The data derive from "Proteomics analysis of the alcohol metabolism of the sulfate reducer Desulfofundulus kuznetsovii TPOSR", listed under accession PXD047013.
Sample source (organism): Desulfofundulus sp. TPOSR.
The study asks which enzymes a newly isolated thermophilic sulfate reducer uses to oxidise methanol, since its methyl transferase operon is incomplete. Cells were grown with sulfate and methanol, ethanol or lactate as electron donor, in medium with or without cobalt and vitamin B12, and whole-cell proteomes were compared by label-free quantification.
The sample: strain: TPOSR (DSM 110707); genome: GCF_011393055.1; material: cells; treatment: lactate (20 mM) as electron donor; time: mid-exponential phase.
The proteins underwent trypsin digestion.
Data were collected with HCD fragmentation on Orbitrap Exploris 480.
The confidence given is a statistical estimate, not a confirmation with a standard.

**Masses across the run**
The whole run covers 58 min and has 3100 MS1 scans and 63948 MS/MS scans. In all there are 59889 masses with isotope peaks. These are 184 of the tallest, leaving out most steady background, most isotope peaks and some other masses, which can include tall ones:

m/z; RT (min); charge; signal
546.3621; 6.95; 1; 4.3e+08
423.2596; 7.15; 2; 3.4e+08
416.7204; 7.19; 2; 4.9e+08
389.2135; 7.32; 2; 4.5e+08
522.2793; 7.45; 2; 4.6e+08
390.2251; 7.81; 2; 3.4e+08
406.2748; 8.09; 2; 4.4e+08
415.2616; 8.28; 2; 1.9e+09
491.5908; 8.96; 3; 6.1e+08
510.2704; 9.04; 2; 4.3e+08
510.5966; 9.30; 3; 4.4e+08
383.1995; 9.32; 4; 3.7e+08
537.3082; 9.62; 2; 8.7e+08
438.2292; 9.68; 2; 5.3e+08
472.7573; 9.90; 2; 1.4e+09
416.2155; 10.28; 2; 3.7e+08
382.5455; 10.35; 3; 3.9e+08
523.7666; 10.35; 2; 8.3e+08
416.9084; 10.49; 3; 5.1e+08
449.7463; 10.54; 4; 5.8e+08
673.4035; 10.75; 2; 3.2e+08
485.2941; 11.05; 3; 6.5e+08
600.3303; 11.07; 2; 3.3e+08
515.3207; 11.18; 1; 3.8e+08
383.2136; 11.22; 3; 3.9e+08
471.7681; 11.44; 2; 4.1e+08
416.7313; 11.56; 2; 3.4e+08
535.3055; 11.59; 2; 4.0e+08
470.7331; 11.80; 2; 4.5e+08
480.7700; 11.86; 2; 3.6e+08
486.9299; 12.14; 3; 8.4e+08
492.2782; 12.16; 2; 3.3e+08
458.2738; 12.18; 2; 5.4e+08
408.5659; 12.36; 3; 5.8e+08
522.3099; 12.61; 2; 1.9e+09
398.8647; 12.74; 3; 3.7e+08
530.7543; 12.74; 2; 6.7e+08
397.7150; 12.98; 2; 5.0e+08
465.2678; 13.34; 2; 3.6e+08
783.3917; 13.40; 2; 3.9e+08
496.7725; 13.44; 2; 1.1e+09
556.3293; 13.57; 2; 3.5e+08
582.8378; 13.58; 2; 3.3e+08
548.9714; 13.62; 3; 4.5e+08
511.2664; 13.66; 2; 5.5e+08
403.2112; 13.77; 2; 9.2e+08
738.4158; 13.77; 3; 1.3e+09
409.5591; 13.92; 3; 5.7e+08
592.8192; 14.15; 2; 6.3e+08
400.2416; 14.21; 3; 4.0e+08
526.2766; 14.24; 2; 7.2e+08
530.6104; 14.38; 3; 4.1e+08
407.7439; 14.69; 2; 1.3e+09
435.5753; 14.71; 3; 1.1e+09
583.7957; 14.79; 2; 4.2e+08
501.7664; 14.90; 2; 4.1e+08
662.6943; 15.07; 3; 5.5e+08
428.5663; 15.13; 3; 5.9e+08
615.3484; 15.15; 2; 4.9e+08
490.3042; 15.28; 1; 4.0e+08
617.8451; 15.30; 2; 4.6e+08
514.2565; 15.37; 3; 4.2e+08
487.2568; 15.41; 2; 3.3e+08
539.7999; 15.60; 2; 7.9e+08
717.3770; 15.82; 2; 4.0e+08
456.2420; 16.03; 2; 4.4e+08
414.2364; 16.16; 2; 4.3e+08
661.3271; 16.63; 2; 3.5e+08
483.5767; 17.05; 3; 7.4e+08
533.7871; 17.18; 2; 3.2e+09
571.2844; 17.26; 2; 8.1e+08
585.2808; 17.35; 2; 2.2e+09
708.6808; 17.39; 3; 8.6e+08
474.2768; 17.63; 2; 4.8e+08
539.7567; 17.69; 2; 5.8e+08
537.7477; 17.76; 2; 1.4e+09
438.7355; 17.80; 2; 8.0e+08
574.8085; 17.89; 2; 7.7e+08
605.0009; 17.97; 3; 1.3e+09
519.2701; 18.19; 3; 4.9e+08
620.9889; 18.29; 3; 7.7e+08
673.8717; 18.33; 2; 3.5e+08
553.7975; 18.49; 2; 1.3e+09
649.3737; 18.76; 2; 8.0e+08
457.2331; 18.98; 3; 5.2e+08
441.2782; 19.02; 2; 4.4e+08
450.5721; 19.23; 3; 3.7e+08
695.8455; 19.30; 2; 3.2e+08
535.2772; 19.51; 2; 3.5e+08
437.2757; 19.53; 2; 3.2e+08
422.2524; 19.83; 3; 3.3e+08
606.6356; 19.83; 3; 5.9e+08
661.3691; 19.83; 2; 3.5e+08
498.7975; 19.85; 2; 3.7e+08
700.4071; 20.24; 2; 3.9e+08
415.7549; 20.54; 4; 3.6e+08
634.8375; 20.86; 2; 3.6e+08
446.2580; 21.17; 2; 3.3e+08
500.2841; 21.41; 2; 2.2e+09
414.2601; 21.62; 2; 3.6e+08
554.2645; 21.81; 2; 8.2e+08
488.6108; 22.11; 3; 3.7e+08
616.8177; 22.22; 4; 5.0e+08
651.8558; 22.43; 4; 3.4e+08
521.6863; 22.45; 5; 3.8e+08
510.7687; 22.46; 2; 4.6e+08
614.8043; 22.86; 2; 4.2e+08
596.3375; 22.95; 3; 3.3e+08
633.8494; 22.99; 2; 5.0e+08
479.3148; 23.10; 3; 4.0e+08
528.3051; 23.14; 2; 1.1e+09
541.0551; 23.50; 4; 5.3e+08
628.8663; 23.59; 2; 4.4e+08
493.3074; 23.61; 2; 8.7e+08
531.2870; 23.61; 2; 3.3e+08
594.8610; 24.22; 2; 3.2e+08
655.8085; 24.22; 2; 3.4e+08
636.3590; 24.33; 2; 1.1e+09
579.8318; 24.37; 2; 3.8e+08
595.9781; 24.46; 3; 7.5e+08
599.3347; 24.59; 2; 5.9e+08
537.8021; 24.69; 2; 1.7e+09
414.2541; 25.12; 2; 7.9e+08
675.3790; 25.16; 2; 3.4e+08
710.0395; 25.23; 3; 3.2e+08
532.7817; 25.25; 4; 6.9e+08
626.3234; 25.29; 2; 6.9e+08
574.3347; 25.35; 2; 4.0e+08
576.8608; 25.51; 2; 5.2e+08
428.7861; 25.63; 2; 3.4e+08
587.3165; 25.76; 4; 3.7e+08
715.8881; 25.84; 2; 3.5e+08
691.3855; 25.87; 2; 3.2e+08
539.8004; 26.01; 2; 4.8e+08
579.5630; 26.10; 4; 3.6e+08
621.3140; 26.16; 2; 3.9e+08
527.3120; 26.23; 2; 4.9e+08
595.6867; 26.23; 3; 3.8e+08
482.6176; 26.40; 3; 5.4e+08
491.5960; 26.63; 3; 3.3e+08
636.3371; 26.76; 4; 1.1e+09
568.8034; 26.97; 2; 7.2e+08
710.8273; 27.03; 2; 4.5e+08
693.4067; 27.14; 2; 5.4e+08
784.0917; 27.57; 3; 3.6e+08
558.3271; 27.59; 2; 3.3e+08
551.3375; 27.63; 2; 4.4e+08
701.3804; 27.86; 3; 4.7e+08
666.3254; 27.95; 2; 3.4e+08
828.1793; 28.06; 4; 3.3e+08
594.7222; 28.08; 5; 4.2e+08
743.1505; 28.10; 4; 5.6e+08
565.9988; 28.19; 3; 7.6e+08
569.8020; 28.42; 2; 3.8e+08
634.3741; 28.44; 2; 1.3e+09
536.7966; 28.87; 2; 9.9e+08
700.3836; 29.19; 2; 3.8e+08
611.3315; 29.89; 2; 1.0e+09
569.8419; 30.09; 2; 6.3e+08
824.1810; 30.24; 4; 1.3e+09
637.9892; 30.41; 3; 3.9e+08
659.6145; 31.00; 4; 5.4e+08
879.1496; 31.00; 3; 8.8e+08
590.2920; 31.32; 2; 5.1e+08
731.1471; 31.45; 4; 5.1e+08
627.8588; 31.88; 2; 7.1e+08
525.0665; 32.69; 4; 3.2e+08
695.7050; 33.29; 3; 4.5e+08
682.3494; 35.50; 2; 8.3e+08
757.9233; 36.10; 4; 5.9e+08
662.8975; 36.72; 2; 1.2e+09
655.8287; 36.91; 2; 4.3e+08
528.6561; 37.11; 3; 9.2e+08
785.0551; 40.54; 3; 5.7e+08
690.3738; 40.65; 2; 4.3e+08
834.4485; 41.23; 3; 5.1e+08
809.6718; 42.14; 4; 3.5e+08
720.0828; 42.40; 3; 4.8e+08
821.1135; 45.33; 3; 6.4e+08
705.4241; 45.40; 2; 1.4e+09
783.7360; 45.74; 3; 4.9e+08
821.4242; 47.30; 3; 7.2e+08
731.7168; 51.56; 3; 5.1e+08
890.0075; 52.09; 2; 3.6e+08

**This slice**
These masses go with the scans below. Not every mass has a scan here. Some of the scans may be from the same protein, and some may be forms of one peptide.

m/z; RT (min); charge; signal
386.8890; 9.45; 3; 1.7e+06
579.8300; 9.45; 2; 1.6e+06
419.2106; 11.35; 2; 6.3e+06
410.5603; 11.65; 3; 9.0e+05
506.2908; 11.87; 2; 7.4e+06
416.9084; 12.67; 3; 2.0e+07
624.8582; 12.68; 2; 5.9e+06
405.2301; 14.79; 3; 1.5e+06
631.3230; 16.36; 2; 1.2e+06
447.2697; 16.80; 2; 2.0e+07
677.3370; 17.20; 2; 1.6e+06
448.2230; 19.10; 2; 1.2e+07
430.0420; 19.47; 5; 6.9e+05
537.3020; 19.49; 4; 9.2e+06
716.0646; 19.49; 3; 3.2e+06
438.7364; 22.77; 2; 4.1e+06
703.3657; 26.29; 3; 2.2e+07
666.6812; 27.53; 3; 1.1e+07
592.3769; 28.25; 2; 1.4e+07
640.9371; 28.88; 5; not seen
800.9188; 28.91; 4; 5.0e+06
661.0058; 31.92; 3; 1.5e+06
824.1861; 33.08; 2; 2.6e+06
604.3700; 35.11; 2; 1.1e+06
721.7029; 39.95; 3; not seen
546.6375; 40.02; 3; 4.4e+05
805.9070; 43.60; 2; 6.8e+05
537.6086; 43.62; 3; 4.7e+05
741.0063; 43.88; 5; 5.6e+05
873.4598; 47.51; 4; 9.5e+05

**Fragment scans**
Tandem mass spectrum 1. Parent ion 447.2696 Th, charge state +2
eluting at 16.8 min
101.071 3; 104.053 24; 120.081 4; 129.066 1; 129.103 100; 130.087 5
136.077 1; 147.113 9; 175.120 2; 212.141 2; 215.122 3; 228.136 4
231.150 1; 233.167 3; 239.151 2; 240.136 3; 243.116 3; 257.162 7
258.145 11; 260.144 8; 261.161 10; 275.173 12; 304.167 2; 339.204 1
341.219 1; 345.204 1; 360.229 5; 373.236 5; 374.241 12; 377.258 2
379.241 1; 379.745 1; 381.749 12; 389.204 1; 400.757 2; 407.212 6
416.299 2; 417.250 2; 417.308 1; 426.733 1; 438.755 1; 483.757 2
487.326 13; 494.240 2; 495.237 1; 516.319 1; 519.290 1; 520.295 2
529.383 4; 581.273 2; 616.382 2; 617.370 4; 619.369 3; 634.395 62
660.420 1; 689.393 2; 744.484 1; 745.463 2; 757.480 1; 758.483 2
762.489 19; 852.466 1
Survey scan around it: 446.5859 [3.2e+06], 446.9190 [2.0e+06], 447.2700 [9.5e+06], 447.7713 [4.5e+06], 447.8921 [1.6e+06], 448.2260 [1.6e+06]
Annotation: {"y1": 147.113, "y2": 275.173, "y3": 374.241, "y4": 487.326, "y5": 634.395, "y6": 762.489, "y6²⁺": 381.749, "b2": 260.144, "b3": 407.212, "b4": 520.295, "b5": 619.369, "y1-H2O": 129.103, "y1-NH3": 130.087, "y2-H2O": 257.162, "y2-NH3": 258.145, "y5-NH3": 617.370, "y6-NH3": 745.463, "y6-NH3²⁺": 373.236, "b2-NH3": 243.116, "b3-H2O": 389.204, "precursor-NH3²⁺": 438.755, "VQ internal": 228.136, "FL-CO internal": 233.167, "FL internal": 261.161, "LVQ internal": 341.219, "FLV internal": 360.229, "imm(Q)": 101.071, "imm(M)": 104.053, "imm(F)": 120.081}
First choice: MKFLVQK
Probability correct: 0.99
Protein: Aspartokinase (SAMN02745219_00325, A0A1M6B6H7, Desulfofundulus thermosubterraneus)

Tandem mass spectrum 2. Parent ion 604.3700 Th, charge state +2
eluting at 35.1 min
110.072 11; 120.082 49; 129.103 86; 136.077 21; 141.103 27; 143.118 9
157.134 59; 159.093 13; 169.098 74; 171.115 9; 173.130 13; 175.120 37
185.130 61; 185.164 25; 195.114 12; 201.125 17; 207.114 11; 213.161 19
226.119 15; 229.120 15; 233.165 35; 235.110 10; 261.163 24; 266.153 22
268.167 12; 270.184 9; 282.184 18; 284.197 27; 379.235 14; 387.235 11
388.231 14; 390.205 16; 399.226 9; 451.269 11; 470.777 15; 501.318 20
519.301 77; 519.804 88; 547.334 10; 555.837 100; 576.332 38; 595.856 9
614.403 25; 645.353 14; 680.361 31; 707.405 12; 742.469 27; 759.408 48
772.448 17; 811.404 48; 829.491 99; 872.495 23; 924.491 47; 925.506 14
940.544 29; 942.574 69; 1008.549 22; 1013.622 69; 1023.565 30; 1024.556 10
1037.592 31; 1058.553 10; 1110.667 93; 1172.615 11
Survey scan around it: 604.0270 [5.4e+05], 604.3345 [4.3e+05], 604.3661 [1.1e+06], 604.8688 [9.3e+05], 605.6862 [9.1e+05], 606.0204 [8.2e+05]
Annotation: {"y1": 175.120, "y3": 388.231, "y4": 501.318, "y5": 614.403, "y6": 742.469, "y7": 829.491, "y8": 942.574, "y9": 1013.622, "y10": 1110.667, "y10²⁺": 555.837, "b2": 195.114, "b3": 266.153, "b4": 379.235, "b7": 707.405, "precursor-NH3²⁺": 595.856, "PAL internal": 282.184}
First choice: PPALSQLLNVR
Probability correct: 0.90
Protein: Flagellin N-terminal domain-containing protein (GFC01_04030, A0A6N7IND0, Desulfofundulus thermobenzoicus)

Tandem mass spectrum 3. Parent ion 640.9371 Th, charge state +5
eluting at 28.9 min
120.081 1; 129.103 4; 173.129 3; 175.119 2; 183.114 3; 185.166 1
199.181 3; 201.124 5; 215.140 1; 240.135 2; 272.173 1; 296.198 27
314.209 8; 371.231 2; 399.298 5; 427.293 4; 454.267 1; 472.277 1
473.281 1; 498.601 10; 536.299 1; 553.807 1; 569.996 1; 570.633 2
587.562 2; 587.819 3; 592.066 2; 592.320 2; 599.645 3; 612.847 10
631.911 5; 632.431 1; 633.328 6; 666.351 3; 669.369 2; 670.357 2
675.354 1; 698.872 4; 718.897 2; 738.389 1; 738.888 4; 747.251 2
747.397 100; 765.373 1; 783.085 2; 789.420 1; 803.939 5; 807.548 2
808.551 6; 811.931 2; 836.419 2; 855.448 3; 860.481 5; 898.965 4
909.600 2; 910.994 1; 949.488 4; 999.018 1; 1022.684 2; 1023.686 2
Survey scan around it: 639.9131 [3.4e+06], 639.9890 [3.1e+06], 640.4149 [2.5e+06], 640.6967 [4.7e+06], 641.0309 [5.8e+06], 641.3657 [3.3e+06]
Annotation: {"y1": 175.119, "y11²⁺": 669.369, "y12²⁺": 718.897, "y14²⁺": 811.931, "y15²⁺": 855.448, "y15³⁺": 570.633, "y16²⁺": 898.965, "y16³⁺": 599.645, "y17²⁺": 949.488, "y17³⁺": 633.328, "y18²⁺": 999.018, "y18³⁺": 666.351, "b7": 765.373, "b8": 836.419, "imm(F)": 120.081}
First choice: VKSTFSDAPGTLVTSSGEVYKGTIDITRDR
Probability correct: 0.90
Protein: Aspartokinase (SAMN02745219_00325, A0A1M6B6H7, Desulfofundulus thermosubterraneus)

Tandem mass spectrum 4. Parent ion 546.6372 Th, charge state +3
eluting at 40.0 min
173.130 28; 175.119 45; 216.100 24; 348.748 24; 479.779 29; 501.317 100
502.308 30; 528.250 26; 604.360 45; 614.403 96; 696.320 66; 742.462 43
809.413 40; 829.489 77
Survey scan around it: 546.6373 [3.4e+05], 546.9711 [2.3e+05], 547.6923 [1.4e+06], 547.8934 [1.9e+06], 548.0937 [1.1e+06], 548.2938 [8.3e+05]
Compared with scan 2, the neutral mass is about 430.16 Da heavier. Shared peaks include that scan's y1, y4, y5, y6 and y7. Shifted by that mass: scan 2's b3 to 696.320 (b7 here), b4 to 809.413 (b8 here).
Annotation: {"y1": 175.119, "y4": 501.317, "y5": 614.403, "y6": 742.462, "y7": 829.489, "y11²⁺": 604.360, "b7": 696.320, "b8": 809.413, "a2": 173.130, "SQ internal": 216.100}
First choice: LSDDPPALSQLLNVR
Probability correct: 0.99
Protein: Flagellin N-terminal domain-containing protein (GFC01_04030, A0A6N7IND0, Desulfofundulus thermobenzoicus)

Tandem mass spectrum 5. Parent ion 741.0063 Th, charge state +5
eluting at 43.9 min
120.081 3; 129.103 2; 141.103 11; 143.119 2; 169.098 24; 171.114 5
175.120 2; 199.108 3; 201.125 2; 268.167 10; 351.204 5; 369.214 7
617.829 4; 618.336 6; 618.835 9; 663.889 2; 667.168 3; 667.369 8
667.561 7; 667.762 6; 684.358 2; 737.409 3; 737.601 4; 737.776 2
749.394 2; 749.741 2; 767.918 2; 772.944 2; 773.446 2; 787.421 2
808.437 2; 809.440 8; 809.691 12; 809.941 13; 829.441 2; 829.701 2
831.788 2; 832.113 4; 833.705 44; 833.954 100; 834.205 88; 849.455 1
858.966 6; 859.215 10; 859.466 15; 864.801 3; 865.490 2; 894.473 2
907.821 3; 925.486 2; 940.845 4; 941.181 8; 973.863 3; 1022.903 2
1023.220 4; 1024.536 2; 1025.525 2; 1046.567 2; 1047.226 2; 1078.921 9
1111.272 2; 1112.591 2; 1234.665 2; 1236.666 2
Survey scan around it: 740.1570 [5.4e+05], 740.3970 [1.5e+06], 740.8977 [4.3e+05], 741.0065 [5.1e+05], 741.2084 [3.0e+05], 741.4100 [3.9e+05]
Annotation: no assignments
First choice: unassigned

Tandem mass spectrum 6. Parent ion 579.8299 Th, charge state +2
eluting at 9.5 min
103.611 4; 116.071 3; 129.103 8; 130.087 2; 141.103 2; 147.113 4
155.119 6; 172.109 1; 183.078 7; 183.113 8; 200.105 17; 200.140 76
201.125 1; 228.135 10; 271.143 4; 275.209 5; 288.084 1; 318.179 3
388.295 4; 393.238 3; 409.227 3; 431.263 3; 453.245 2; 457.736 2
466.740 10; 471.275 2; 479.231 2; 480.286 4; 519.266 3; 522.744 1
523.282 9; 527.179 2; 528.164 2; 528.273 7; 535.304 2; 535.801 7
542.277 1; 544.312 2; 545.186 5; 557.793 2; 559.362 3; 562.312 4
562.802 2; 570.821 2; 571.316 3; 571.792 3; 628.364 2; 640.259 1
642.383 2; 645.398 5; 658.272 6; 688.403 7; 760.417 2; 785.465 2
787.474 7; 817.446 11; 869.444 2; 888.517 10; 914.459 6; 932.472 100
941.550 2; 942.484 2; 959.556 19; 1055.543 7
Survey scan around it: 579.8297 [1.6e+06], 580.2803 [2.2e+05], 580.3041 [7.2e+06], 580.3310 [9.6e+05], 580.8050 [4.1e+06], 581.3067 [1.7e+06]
Annotation: {"y1": 147.113, "y4": 318.179, "y5": 431.263, "y6": 559.362, "y7": 688.403, "y8": 787.474, "y9": 888.517, "y10": 959.556, "y10²⁺": 480.286, "y11²⁺": 544.312, "b2": 200.105, "b3": 271.143, "y1-H2O": 129.103, "y1-NH3": 130.087, "y10-H2O": 941.550, "y10-H2O²⁺": 471.275, "y11-H2O²⁺": 535.304, "y11-NH3²⁺": 535.801, "b2-NH3": 183.078, "b5-H2O": 453.245, "a2": 172.109, "precursor-H2O²⁺": 570.821, "precursor-NH3²⁺": 571.316, "IGG internal": 228.135}
First choice: AQATVEKIGGGK
Probability correct: 0.98
Protein: DNA gyrase subunit A (gyrA, A0A1M6D0Y0, Desulfofundulus thermosubterraneus)

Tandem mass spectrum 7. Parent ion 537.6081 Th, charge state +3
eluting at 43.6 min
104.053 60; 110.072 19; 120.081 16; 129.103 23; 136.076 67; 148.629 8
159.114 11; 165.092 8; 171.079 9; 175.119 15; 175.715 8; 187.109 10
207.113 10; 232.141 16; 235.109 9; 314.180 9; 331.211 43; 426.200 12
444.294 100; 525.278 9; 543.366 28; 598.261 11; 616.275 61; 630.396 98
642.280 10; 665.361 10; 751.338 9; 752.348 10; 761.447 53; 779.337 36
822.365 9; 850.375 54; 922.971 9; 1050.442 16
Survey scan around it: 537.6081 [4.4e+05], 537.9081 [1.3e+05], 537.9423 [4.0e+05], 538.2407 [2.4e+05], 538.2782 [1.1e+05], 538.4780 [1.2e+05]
Annotation: {"y1": 175.119, "y2": 232.141, "y3": 331.211, "y4": 444.294, "y5": 543.366, "y6": 630.396, "b5": 616.275, "b6": 779.337, "b7": 850.375, "y3-NH3": 314.180, "b5-H2O": 598.261, "b9-H2O": 1050.442, "SV-CO internal": 159.114, "SV internal": 187.109, "YA-CO internal": 207.113, "YA internal": 235.109, "imm(M)": 104.053, "imm(H)": 110.072, "imm(Y)": 136.076}
First choice: HSYLDYAMSVIVGR
Probability correct: 0.99
Protein: DNA gyrase subunit A (gyrA, A0A1M6D0Y0, Desulfofundulus thermosubterraneus)

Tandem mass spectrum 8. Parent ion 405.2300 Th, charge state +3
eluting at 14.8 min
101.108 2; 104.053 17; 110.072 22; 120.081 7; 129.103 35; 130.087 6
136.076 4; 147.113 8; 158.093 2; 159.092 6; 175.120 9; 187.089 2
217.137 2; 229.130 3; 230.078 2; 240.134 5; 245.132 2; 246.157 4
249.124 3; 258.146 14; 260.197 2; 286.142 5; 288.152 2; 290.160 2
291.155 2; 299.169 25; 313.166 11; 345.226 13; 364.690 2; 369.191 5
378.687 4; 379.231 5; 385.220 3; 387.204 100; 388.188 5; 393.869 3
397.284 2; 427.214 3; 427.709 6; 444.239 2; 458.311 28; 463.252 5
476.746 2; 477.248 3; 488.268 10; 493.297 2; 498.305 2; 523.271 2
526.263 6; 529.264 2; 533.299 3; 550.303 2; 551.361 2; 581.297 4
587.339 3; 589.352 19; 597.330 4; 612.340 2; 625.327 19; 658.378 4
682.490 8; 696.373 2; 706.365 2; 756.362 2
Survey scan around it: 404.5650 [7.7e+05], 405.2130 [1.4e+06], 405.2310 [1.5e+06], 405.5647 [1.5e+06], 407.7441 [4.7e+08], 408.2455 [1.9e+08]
Annotation: {"y1": 175.120, "y2": 246.157, "y3": 345.226, "y4": 458.311, "y5": 589.352, "b2": 288.152, "b4": 488.268, "b5": 625.327, "b5²⁺": 313.166, "b6": 756.362, "b6²⁺": 378.687, "y1-NH3": 158.093, "y2-NH3": 229.130, "a5": 597.330, "imm(M)": 104.053, "imm(H)": 110.072}
First choice: MRVTHMLVAR
Probability correct: 0.99
Protein: Flagellin N-terminal domain-containing protein (GFC01_04030, A0A6N7IND0, Desulfofundulus thermobenzoicus)

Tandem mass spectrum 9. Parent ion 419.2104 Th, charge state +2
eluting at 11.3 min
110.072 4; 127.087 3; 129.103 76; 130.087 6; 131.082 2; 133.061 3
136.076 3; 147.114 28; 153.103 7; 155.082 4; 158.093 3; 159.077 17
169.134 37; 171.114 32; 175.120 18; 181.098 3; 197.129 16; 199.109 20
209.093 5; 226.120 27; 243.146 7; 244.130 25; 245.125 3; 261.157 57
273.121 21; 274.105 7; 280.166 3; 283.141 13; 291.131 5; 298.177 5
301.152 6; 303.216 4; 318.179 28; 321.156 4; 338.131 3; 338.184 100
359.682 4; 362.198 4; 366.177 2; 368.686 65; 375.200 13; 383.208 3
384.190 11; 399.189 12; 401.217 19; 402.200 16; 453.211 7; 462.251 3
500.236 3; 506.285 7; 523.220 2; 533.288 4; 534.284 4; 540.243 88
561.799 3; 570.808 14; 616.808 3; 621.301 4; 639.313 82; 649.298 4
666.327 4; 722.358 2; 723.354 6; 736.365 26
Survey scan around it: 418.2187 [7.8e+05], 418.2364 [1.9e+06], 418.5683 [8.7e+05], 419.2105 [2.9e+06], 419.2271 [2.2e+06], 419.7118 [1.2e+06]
Annotation: {"y1": 175.120, "y2": 338.184, "y3": 453.211, "y4": 540.243, "y5": 639.313, "y6": 736.365, "y6²⁺": 368.686, "b2": 199.109, "b3": 298.177, "b5": 500.236, "y1-NH3": 158.093, "y2-NH3": 321.156, "y4-NH3": 523.220, "y5-H2O": 621.301, "y6-H2O²⁺": 359.682, "b2-H2O": 181.098, "b3-H2O": 280.166, "a2": 171.114, "PV-CO internal": 169.134, "PV internal": 197.129, "PVSD internal": 399.189, "imm(Y)": 136.076}
First choice: TPVSDYR
Probability correct: 0.99
Protein: DNA gyrase subunit A (gyrA, A0A1M6D0Y0, Desulfofundulus thermosubterraneus)

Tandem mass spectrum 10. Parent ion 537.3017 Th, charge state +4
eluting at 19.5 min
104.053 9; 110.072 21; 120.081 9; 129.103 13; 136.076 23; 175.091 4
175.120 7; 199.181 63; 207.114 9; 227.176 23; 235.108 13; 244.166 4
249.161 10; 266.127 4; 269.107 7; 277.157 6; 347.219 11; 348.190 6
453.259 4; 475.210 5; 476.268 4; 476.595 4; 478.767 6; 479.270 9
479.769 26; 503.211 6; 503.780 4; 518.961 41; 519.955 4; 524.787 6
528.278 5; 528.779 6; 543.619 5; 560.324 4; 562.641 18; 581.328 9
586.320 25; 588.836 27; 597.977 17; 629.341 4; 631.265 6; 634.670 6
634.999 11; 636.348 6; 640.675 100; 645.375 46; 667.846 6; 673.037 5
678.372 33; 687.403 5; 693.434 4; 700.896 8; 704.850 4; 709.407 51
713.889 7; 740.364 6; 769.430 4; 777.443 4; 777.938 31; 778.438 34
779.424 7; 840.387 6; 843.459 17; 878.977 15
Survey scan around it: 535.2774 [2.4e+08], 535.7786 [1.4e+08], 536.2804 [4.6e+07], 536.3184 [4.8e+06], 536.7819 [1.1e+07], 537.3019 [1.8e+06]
Annotation: {"y5": 693.434, "y5²⁺": 347.219, "y7²⁺": 453.259, "y8²⁺": 503.780, "y9²⁺": 560.324, "y10²⁺": 588.836, "y11²⁺": 645.375, "y12²⁺": 709.407, "y13²⁺": 777.938, "y13³⁺": 518.961, "y14²⁺": 843.459, "y14³⁺": 562.641, "y15²⁺": 878.977, "y15³⁺": 586.320, "y16³⁺": 640.675, "y17³⁺": 678.372, "b2": 227.176, "y1-H2O": 129.103, "y12-NH3²⁺": 700.896, "y13-NH3²⁺": 769.430, "a2": 199.181, "YA-CO internal": 207.114, "YA internal": 235.108, "LY-CO internal": 249.161, "HQ internal": 266.127, "MH internal": 269.107, "LY internal": 277.157, "LYA internal": 348.190, "YAMH internal": 503.211, "imm(M)": 104.053, "imm(H)": 110.072, "imm(Y)": 136.076, "y13²⁺+i": 778.438}
First choice: ILYAMHQLGLTPDRPHRK
Probability correct: 0.99
Protein: DNA gyrase subunit A (gyrA, A0A1M6D0Y0, Desulfofundulus thermosubterraneus)

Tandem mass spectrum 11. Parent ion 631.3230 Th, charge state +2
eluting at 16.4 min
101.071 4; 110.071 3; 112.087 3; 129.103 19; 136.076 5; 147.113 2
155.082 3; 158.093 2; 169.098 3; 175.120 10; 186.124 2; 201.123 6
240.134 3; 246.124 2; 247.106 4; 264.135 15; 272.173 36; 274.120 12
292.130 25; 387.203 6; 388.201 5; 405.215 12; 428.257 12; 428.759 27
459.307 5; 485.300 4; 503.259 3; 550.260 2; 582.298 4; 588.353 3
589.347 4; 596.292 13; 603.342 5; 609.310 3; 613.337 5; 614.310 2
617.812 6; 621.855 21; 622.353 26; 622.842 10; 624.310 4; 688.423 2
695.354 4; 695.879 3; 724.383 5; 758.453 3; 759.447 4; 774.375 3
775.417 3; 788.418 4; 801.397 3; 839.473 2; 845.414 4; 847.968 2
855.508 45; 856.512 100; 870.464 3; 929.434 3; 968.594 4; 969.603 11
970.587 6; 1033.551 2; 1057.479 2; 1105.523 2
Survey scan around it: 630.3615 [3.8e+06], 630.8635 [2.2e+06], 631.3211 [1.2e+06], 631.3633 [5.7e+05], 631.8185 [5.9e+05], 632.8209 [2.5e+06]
Annotation: {"y1": 175.120, "y5": 624.310, "y6": 695.354, "b7": 801.397, "b8": 929.434, "y1-NH3": 158.093, "b3-H2O": 264.135, "b5-NH3": 550.260, "imm(Q)": 101.071, "imm(R-NH3)": 112.087, "imm(Y)": 136.076}
First choice: [Gln->pyro-Glu]-QGIREAYQTGR
Probability correct: 0.90
Protein: DNA gyrase subunit A (gyrA, A0A1M6D0Y0, Desulfofundulus thermosubterraneus)
Probably mixed in: QYIPAVEKGVR (2+, m/z 630.36): b2 292.130, b3 405.215, y4 459.307, y5 588.353, y7 758.453, y8 855.508, y9 968.594

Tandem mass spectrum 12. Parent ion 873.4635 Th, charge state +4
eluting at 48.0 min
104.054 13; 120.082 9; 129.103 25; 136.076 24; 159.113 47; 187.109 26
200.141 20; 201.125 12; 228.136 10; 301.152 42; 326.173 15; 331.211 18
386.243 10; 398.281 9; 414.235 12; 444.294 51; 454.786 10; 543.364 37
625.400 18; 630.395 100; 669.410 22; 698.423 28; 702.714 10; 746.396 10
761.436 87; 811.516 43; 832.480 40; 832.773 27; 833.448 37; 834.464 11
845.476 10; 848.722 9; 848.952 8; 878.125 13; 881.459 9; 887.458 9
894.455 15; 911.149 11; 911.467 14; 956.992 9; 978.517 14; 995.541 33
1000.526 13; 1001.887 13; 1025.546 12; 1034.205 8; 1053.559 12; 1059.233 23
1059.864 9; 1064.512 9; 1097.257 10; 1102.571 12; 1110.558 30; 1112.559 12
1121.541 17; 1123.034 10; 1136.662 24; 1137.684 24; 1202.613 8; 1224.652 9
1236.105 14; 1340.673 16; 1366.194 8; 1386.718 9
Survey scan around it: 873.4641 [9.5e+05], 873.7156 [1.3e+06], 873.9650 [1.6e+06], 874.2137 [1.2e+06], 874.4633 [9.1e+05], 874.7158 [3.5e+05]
Relative to scan 7, this peptide measures about 1880.02 Da heavier. Shared peaks include that scan's y3, y4, y5 and y6.
Annotation: {"y3": 331.211, "y4": 444.294, "y5": 543.364, "y6": 630.395, "y7": 761.436, "y8": 832.480, "y9": 995.541, "y10": 1110.558, "y12": 1386.718, "b22³⁺": 832.773, "y9-NH3": 978.517, "b18-H2O²⁺": 1000.526, "LGKV internal": 398.281, "imm(M)": 104.054, "imm(Y)": 136.076}
First choice: PPTLGKVISININEEM[Oxidation]KHSYLDYAMSVIVGR
Probability correct: 0.70
Next best: P[Oxidation]PTLGKVISININEEMKHSYLDYAMSVIVGR, probability 0.10; PP[Oxidation]TLGKVISININEEMKHSYLDYAMSVIVGR, probability 0.10
The doubt is over which residue is modified.
Protein: a variant or close relative of DNA gyrase subunit A (gyrA, A0A1M6D0Y0, Desulfofundulus thermosubterraneus)

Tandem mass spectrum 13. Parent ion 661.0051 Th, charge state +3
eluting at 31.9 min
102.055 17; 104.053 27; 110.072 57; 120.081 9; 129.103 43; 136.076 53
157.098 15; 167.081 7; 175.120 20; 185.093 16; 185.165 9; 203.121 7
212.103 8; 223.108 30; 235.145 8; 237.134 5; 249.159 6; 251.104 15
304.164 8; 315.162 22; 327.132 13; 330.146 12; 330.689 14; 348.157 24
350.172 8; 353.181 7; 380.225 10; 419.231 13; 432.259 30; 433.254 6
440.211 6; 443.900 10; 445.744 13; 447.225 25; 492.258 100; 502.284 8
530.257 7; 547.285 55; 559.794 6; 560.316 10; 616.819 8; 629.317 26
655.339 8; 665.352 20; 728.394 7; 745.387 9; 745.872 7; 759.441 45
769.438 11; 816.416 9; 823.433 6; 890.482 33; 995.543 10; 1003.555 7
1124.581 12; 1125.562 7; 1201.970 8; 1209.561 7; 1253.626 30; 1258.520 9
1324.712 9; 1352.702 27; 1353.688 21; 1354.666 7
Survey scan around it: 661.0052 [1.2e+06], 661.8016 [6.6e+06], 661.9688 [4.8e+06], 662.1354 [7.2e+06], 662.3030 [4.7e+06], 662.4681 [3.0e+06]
Annotation: {"y1": 175.120, "y4": 492.258, "y5": 629.317, "y5²⁺": 315.162, "y6": 728.394, "b4": 353.181, "b7": 769.438, "b9": 995.543, "b10": 1124.581, "b11": 1253.626, "b12": 1352.702, "b13²⁺": 745.387, "precursor-NH3³⁺": 655.339, "imm(E)": 102.055, "imm(H)": 110.072, "imm(F)": 120.081, "imm(Y)": 136.076}
First choice: [Gln->pyro-Glu]-QGLAIRFPEEEVHPYGR
Probability correct: 0.99
Protein: DNA gyrase subunit A (gyrA, A0A1M6D0Y0, Desulfofundulus thermosubterraneus)

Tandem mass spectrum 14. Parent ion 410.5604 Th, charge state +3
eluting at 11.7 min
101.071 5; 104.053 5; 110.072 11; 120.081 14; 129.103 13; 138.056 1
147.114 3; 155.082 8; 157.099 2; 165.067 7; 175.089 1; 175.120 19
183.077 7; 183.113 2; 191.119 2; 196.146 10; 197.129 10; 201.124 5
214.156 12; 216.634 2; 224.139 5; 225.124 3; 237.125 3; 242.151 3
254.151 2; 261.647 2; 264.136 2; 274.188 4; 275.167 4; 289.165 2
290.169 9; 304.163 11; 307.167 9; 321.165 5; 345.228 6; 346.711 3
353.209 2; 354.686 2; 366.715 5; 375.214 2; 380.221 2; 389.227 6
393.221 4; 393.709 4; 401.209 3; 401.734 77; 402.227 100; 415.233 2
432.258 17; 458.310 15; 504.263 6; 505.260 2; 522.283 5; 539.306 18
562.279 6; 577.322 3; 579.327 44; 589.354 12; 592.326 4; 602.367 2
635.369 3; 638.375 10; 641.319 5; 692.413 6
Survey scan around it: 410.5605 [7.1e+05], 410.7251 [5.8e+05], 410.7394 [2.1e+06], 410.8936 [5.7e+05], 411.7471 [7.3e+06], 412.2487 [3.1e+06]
Relative to scan 8, this peptide measures about 15.99 Da heavier. The peaks in common include scan 8's y1, y3, y4 and y5. Moved by the same mass, divided by the ion's charge: that scan's b4 to 504.263, b5 to 641.319, b5²⁺ to 321.165.
Annotation: {"y1": 175.120, "y3": 345.228, "y4": 458.310, "y5": 589.354, "b4": 504.263, "b5": 641.319, "b5²⁺": 321.165, "b5-CH4SO": 577.322, "precursor-CH4SO³⁺": 389.227, "imm(M)": 104.053, "imm(H)": 110.072}
First choice: M[Oxidation]RVTHMLVAR
Probability correct: 0.90
Protein: Flagellin N-terminal domain-containing protein (GFC01_04030, A0A6N7IND0, Desulfofundulus thermobenzoicus)

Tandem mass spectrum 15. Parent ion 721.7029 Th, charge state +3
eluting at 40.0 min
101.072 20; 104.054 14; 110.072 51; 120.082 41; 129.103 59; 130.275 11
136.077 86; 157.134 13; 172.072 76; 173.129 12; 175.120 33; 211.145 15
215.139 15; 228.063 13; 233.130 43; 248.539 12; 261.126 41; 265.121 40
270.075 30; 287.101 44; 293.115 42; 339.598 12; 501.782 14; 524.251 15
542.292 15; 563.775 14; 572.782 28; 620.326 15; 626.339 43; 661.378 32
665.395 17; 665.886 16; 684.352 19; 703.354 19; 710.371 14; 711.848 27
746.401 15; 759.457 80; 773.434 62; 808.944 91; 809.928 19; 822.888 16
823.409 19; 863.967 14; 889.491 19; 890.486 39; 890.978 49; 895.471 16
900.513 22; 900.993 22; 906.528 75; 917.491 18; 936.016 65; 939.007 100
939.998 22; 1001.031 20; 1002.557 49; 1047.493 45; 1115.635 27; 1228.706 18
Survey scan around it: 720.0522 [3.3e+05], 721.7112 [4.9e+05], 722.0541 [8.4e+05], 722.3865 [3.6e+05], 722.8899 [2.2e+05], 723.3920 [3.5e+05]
Annotation: {"y1": 175.120, "y8": 1002.557, "y8²⁺": 501.782, "y9": 1115.635, "y10": 1228.706, "y11²⁺": 665.395, "y13²⁺": 773.434, "y14²⁺": 808.944, "y15²⁺": 890.486, "y16²⁺": 939.007, "y16³⁺": 626.339, "b2": 172.072, "b3": 287.101, "b3-NH3": 270.075, "imm(Q)": 101.072, "imm(M)": 104.054, "imm(Y)": 136.077}
First choice: NGDPYATDTLINMVKQINR
Probability correct: 0.99
Protein: Aspartokinase (SAMN02745219_00325, A0A1M6B6H7, Desulfofundulus thermosubterraneus)

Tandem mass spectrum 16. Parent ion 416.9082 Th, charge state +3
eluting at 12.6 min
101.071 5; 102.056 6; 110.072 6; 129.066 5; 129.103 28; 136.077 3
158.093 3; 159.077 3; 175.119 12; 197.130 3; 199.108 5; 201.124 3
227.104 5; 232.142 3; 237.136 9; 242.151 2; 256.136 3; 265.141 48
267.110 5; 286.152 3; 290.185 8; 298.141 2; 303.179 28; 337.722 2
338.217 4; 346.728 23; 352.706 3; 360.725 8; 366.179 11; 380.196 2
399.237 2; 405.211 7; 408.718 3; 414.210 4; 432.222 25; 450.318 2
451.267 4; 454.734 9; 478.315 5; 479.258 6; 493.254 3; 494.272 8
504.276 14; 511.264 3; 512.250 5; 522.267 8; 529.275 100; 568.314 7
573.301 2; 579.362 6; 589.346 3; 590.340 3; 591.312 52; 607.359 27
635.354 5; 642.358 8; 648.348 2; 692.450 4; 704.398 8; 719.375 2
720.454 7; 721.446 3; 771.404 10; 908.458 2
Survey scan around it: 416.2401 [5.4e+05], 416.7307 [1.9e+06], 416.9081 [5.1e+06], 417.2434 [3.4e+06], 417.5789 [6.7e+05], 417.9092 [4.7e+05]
Annotation: {"y1": 175.119, "y2": 232.142, "y3": 303.179, "y4": 432.222, "y5": 529.275, "y5²⁺": 265.141, "y6": 642.358, "y7": 771.404, "y8": 908.458, "y8²⁺": 454.734, "y10²⁺": 568.314, "b4": 478.315, "b5": 607.359, "b6²⁺": 360.725, "y1-NH3": 158.093, "y3-NH3": 286.152, "y4-H2O": 414.210, "y5-H2O": 511.264, "y5-NH3": 512.250, "y5-H2O²⁺": 256.136, "b5-H2O": 589.346, "a4": 450.318, "a5": 579.362, "AG-CO internal": 101.071, "AG internal": 129.066, "PE-CO internal": 199.108, "PE internal": 227.104, "VH internal": 237.136, "HE internal": 267.110, "PEA internal": 298.141, "VHE internal": 366.179, "HEI internal": 380.196, "KVHE internal": 494.272, "imm(E)": 102.056, "imm(H)": 110.072}
First choice: LKVHEIPEAGR
Probability correct: 0.99
Protein: DNA gyrase subunit A (gyrA, A0A1M6D0Y0, Desulfofundulus thermosubterraneus)

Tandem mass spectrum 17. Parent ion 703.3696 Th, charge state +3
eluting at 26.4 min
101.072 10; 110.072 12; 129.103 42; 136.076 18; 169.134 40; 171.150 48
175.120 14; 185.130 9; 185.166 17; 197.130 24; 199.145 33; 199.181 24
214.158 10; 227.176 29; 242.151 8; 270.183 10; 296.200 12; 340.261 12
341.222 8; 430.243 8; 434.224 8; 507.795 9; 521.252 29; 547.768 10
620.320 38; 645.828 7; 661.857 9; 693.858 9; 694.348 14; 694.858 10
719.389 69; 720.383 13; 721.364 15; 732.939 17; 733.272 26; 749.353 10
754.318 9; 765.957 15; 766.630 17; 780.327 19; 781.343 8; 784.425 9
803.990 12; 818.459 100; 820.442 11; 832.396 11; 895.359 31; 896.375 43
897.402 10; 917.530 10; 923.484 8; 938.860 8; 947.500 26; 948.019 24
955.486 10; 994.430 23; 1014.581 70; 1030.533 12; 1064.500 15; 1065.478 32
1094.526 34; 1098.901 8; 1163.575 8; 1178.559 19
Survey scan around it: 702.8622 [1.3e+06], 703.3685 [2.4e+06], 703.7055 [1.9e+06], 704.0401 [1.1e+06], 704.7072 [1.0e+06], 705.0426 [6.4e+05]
Annotation: {"y1": 175.120, "y4": 434.224, "y5": 521.252, "y6": 620.320, "y7": 719.389, "y8": 818.459, "y9": 917.530, "y10": 1014.581, "y10²⁺": 507.795, "y18²⁺": 955.486, "b2": 199.145, "b3": 270.183, "b4": 341.222, "b8": 784.425, "b9": 947.500, "b10": 1094.526, "b10²⁺": 547.768, "b12²⁺": 645.828, "y18-CH4SO²⁺": 923.484, "b10-CH4SO": 1030.533, "a2": 171.150, "PV-CO internal": 169.134, "PV internal": 197.130, "VAA internal": 242.151, "PVV internal": 296.200, "imm(Y)": 136.076}
First choice: VVAAKEEGYM[Oxidation]PVVVVSAMGR
Probability correct: 0.99
Protein: Aspartokinase (SAMN02745219_00325, A0A1M6B6H7, Desulfofundulus thermosubterraneus)

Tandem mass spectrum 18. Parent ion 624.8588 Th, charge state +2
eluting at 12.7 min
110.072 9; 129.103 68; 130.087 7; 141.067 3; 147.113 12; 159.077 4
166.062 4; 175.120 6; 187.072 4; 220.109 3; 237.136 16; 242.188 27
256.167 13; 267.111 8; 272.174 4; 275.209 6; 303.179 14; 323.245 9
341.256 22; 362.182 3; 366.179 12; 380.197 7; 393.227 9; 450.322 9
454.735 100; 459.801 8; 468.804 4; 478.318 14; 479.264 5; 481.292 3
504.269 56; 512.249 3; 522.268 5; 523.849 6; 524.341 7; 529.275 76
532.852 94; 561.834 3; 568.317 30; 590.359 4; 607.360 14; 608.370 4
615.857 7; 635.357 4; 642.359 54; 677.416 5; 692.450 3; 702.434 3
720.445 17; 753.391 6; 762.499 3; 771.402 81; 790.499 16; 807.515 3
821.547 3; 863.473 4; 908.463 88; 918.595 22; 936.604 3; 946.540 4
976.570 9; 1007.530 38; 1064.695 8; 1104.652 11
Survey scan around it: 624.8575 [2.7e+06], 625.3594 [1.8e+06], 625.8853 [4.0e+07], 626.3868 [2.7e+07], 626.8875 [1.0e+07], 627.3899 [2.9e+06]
The same neutral mass as scan 16, at another charge and at about the same time. The peaks in common include scan 16's y1, y3, y5, y6, y7, y8, y8²⁺ and y10²⁺.
Annotation: {"y1": 175.120, "y3": 303.179, "y5": 529.275, "y6": 642.359, "y7": 771.402, "y8": 908.463, "y8²⁺": 454.735, "y9": 1007.530, "y9²⁺": 504.269, "y10²⁺": 568.317, "b2": 242.188, "b3": 341.256, "b4": 478.318, "b5": 607.360, "b6": 720.445, "b8": 946.540, "y5-NH3": 512.249, "y7-H2O": 753.391, "b3-H2O": 323.245, "b6-H2O": 702.434, "a4": 450.322, "a6": 692.450, "precursor-H2O²⁺": 615.857, "VH internal": 237.136, "HE internal": 267.111, "HEI-H2O internal": 362.182, "VHE internal": 366.179, "HEI internal": 380.197, "VHEI internal": 479.264, "imm(H)": 110.072}
First choice: LKVHEIPEAGR
Probability correct: 0.99
Protein: DNA gyrase subunit A (gyrA, A0A1M6D0Y0, Desulfofundulus thermosubterraneus)

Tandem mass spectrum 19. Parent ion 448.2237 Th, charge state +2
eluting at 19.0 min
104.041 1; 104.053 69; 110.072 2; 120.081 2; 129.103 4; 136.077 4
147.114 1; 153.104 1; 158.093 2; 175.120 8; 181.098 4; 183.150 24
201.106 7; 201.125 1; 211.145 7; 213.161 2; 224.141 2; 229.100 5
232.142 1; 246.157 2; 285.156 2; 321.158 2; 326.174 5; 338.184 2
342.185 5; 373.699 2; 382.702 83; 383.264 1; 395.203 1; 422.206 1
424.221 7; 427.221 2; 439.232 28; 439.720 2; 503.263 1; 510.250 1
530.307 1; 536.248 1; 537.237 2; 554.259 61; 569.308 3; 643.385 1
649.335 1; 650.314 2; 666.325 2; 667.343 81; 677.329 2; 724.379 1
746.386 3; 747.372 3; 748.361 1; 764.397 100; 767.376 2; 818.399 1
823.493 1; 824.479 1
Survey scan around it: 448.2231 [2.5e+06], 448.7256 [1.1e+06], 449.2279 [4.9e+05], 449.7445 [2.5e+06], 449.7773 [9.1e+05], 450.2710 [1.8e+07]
Annotation: {"y1": 175.120, "y2": 338.184, "y3": 439.232, "y4": 554.259, "y5": 667.343, "y6": 764.397, "y6²⁺": 382.702, "b2": 229.100, "b3": 342.185, "y1-NH3": 158.093, "y2-NH3": 321.158, "y3-NH3": 422.206, "y4-H2O": 536.248, "y4-NH3": 537.237, "y5-H2O": 649.335, "y5-NH3": 650.314, "y6-H2O": 746.386, "y6-NH3": 747.372, "y6-H2O²⁺": 373.699, "a2": 201.106, "PL-CO internal": 183.150, "PL internal": 211.145, "PLD internal": 326.174, "PLDT internal": 427.221, "imm(M)": 104.053, "imm(Y)": 136.077}
First choice: MPLDTYR
Probability correct: 0.99
Protein: DNA gyrase subunit A (gyrA, A0A1M6D0Y0, Desulfofundulus thermosubterraneus)

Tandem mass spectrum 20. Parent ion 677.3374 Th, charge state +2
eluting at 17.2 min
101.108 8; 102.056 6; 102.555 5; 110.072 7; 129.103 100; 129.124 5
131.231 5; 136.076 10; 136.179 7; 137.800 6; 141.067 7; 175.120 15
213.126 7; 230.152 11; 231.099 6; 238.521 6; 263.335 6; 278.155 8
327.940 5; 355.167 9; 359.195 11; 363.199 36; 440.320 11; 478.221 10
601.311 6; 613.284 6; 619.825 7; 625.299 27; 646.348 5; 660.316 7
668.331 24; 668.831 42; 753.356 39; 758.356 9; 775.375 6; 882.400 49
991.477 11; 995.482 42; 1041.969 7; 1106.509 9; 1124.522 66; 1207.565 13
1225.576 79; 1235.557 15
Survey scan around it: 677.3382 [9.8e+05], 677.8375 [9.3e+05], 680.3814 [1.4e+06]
Annotation: {"y1": 175.120, "y3": 363.199, "y4": 478.221, "y5": 625.299, "y6": 753.356, "y7": 882.400, "y8": 995.482, "y9": 1124.522, "y10": 1225.576, "y10²⁺": 613.284, "b2": 230.152, "b3": 359.195, "b5": 601.311, "b8": 991.477, "y9-H2O": 1106.509, "y10-H2O": 1207.565, "b2-NH3": 213.126, "a1": 101.108, "precursor-H2O²⁺": 668.331, "precursor-NH3²⁺": 668.831, "TE internal": 231.099, "imm(E)": 102.056}
First choice: KTELEQFDTSR
Probability correct: 0.99
Protein: DNA gyrase subunit A (gyrA, A0A1M6D0Y0, Desulfofundulus thermosubterraneus)

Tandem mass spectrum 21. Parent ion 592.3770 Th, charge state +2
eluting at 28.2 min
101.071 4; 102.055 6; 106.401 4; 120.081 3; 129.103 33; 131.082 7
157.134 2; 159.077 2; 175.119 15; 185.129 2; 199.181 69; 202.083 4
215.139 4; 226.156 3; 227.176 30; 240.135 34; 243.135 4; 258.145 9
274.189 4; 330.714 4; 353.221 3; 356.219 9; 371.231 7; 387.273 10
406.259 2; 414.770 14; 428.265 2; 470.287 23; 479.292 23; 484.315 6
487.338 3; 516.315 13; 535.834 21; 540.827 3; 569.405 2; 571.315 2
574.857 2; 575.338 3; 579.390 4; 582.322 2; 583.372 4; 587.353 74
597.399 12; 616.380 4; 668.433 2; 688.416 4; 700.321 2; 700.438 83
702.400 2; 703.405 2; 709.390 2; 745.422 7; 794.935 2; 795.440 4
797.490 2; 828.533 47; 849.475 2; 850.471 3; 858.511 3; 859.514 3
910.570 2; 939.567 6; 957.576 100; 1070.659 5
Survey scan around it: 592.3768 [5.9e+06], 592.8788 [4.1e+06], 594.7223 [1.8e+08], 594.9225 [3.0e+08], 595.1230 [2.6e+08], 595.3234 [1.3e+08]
Annotation: {"y1": 175.119, "y2": 274.189, "y3": 387.273, "y4": 516.315, "y5": 587.353, "y6": 700.438, "y7": 828.533, "y7²⁺": 414.770, "y8": 957.576, "y8²⁺": 479.292, "y9": 1070.659, "y9²⁺": 535.834, "b2": 227.176, "b3": 356.219, "b4": 484.315, "b5": 597.399, "b6": 668.433, "b8": 910.570, "y7-NH3²⁺": 406.259, "y8-H2O": 939.567, "y8-H2O²⁺": 470.287, "b5-H2O": 579.390, "a2": 199.181, "a5": 569.405, "precursor-H2O²⁺": 583.372, "IA-CO internal": 157.134, "IA internal": 185.129, "IE-CO internal": 215.139, "EK-H2O internal": 240.135, "IE internal": 243.135, "EK internal": 258.145, "IEK-H2O internal": 353.221, "IEK internal": 371.231, "imm(E)": 102.055}
First choice: LIEKIAELVR
Probability correct: 0.99
Protein: DNA gyrase subunit A (gyrA, A0A1M6D0Y0, Desulfofundulus thermosubterraneus)

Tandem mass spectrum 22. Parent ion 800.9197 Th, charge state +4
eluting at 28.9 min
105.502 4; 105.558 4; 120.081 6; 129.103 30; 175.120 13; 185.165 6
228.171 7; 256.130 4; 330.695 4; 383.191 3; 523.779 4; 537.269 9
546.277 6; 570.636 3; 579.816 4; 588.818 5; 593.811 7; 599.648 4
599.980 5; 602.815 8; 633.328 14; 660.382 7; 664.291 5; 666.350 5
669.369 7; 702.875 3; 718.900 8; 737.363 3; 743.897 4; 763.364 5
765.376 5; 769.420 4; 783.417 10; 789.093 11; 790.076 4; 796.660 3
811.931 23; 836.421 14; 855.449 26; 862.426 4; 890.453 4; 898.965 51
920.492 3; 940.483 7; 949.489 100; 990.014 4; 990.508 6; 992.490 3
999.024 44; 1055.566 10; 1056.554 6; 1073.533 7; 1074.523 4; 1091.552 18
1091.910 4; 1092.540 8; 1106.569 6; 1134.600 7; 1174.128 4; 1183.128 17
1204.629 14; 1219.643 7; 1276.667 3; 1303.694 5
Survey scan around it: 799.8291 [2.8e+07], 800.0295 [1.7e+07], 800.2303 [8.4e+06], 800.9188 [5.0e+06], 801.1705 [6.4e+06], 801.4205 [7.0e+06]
Same neutral mass as scan 3, in a different charge state and at about the same time. The peaks in common include that scan's y15²⁺, y15³⁺, y16²⁺, y16³⁺, y17²⁺, y17³⁺, y18²⁺ and y18³⁺.
Annotation: {"y1": 175.120, "y5": 660.382, "y5²⁺": 330.695, "y11²⁺": 669.369, "y12²⁺": 718.900, "y13²⁺": 783.417, "y14²⁺": 811.931, "y15²⁺": 855.449, "y15³⁺": 570.636, "y16²⁺": 898.965, "y16³⁺": 599.648, "y17²⁺": 949.489, "y17³⁺": 633.328, "y18²⁺": 999.024, "y18³⁺": 666.350, "y19²⁺": 1055.566, "y21²⁺": 1134.600, "y22²⁺": 1183.128, "y22³⁺": 789.093, "b2": 228.171, "b7": 765.376, "b7²⁺": 383.191, "b8": 836.421, "b11²⁺": 546.277, "b12": 1204.629, "b12²⁺": 602.815, "b13": 1303.694, "b14²⁺": 702.875, "b22²⁺": 1106.569, "y16-NH3²⁺": 890.453, "y17-H2O²⁺": 940.483, "y18-H2O²⁺": 990.014, "y22-H2O²⁺": 1174.128, "b11-H2O": 1073.533, "b11-NH3": 1074.523, "b11-H2O²⁺": 537.269, "b12-H2O²⁺": 593.811, "precursor-NH3⁴⁺": 796.660, "PGT internal": 256.130, "imm(F)": 120.081, "y16³⁺+i": 599.980, "y18-H2O²⁺+i": 990.508}
First choice: VKSTFSDAPGTLVTSSGEVYKGTIDITRDR
Probability correct: 0.98
Protein: Aspartokinase (SAMN02745219_00325, A0A1M6B6H7, Desulfofundulus thermosubterraneus)

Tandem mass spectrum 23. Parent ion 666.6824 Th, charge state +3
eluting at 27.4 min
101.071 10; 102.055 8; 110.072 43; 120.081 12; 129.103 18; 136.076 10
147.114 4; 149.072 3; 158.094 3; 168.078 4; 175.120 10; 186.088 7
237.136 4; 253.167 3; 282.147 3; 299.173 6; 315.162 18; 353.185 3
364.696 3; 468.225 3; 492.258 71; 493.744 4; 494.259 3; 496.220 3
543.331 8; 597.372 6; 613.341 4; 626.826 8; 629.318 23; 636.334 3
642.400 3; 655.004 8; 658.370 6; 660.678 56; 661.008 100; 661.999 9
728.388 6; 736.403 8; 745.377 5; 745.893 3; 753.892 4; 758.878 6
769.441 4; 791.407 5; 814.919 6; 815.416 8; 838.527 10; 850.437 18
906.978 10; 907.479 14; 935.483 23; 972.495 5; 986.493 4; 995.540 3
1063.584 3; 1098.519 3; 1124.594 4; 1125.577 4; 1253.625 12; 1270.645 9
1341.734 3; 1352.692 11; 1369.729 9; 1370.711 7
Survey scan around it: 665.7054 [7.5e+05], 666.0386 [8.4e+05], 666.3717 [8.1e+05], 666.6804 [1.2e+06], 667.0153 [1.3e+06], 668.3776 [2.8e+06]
Against scan 13, this peptide measures about 17.03 Da heavier. Recurring here: that scan's y1, y4, y5, y5²⁺ and y6. Shifted by that mass, divided by the ion's charge: that scan's b11 to 1270.645, b12 to 1369.729, b13²⁺ to 753.892.
Annotation: {"y1": 175.120, "y4": 492.258, "y5": 629.318, "y5²⁺": 315.162, "y6": 728.388, "y6²⁺": 364.696, "y8²⁺": 493.744, "y13²⁺": 814.919, "y14²⁺": 850.437, "y15²⁺": 906.978, "y16²⁺": 935.483, "b2": 186.088, "b3": 299.173, "b11": 1270.645, "b12": 1369.729, "b13²⁺": 753.892, "b2-H2O": 168.078, "b3-NH3": 282.147, "b4-NH3": 353.185, "b7-NH3": 769.441, "b9-NH3": 995.540, "b11-NH3": 1253.625, "b11-H2O²⁺": 626.826, "b12-NH3": 1352.692, "b13-NH3²⁺": 745.377, "a1": 101.071, "a2": 158.094, "precursor-H2O³⁺": 660.678, "precursor-NH3³⁺": 661.008, "VH internal": 237.136, "imm(E)": 102.055, "imm(H)": 110.072, "imm(F)": 120.081, "imm(Y)": 136.076, "y13²⁺+i": 815.416, "y15²⁺+i": 907.479}
First choice: QGLAIRFPEEEVHPYGR
Probability correct: 0.99
Protein: DNA gyrase subunit A (gyrA, A0A1M6D0Y0, Desulfofundulus thermosubterraneus)

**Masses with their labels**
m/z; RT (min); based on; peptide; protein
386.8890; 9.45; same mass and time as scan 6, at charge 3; AQATVEKIGGGK; gyrA
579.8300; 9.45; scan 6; AQATVEKIGGGK; gyrA
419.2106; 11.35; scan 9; TPVSDYR; gyrA
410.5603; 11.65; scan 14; M[Oxidation]RVTHMLVAR; Flagellin N-terminal domain-containing protein (A0A6N7IND0)
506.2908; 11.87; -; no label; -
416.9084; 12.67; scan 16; LKVHEIPEAGR; gyrA
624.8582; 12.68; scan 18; LKVHEIPEAGR; gyrA
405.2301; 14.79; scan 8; MRVTHMLVAR; Flagellin N-terminal domain-containing protein (A0A6N7IND0)
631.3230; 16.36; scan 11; [Gln->pyro-Glu]-QGIREAYQTGR; gyrA
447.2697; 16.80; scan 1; MKFLVQK; Aspartokinase (A0A1M6B6H7)
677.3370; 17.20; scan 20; KTELEQFDTSR; gyrA
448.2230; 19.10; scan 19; MPLDTYR; gyrA
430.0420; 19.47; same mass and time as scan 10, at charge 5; ILYAMHQLGLTPDRPHRK; gyrA
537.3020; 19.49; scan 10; ILYAMHQLGLTPDRPHRK; gyrA
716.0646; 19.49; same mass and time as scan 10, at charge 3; ILYAMHQLGLTPDRPHRK; gyrA
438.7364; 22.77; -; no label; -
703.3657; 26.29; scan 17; VVAAKEEGYM[Oxidation]PVVVVSAMGR; Aspartokinase (A0A1M6B6H7)
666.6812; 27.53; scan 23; QGLAIRFPEEEVHPYGR; gyrA
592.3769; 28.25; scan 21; LIEKIAELVR; gyrA
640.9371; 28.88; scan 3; VKSTFSDAPGTLVTSSGEVYKGTIDITRDR; Aspartokinase (A0A1M6B6H7)
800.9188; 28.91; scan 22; VKSTFSDAPGTLVTSSGEVYKGTIDITRDR; Aspartokinase (A0A1M6B6H7)
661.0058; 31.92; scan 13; [Gln->pyro-Glu]-QGLAIRFPEEEVHPYGR; gyrA
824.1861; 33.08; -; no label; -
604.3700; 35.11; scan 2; PPALSQLLNVR; Flagellin N-terminal domain-containing protein (A0A6N7IND0)
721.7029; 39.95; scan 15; NGDPYATDTLINMVKQINR; Aspartokinase (A0A1M6B6H7)
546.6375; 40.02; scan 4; LSDDPPALSQLLNVR; Flagellin N-terminal domain-containing protein (A0A6N7IND0)
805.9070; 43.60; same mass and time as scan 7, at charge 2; HSYLDYAMSVIVGR; gyrA
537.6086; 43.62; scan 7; HSYLDYAMSVIVGR; gyrA
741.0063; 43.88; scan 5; no label; -
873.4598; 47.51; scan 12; PPTLGKVISININEEM[Oxidation]KHSYLDYAMSVIVGR (site uncertain); a variant or close relative of gyrA

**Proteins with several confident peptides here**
- Scans 1, 3, 15, 17 and 22: 4 peptides of Aspartokinase (SAMN02745219_00325, A0A1M6B6H7, Desulfofundulus thermosubterraneus). These scans cover residues 1-7, 26-64 and 233-262 of its 409 residues.
- Scans 2, 4, 8 and 14: 3 peptides of Flagellin N-terminal domain-containing protein (GFC01_04030, A0A6N7IND0, Desulfofundulus thermobenzoicus). These scans cover residues 1-10 and 39-53 of its 147 residues.
- Scans 6, 7, 9, 10, 11, 12, 13, 16, 18, 19, 20, 21 and 23: 11 peptides of DNA gyrase subunit A (gyrA, A0A1M6D0Y0, Desulfofundulus thermosubterraneus) or of its close relatives.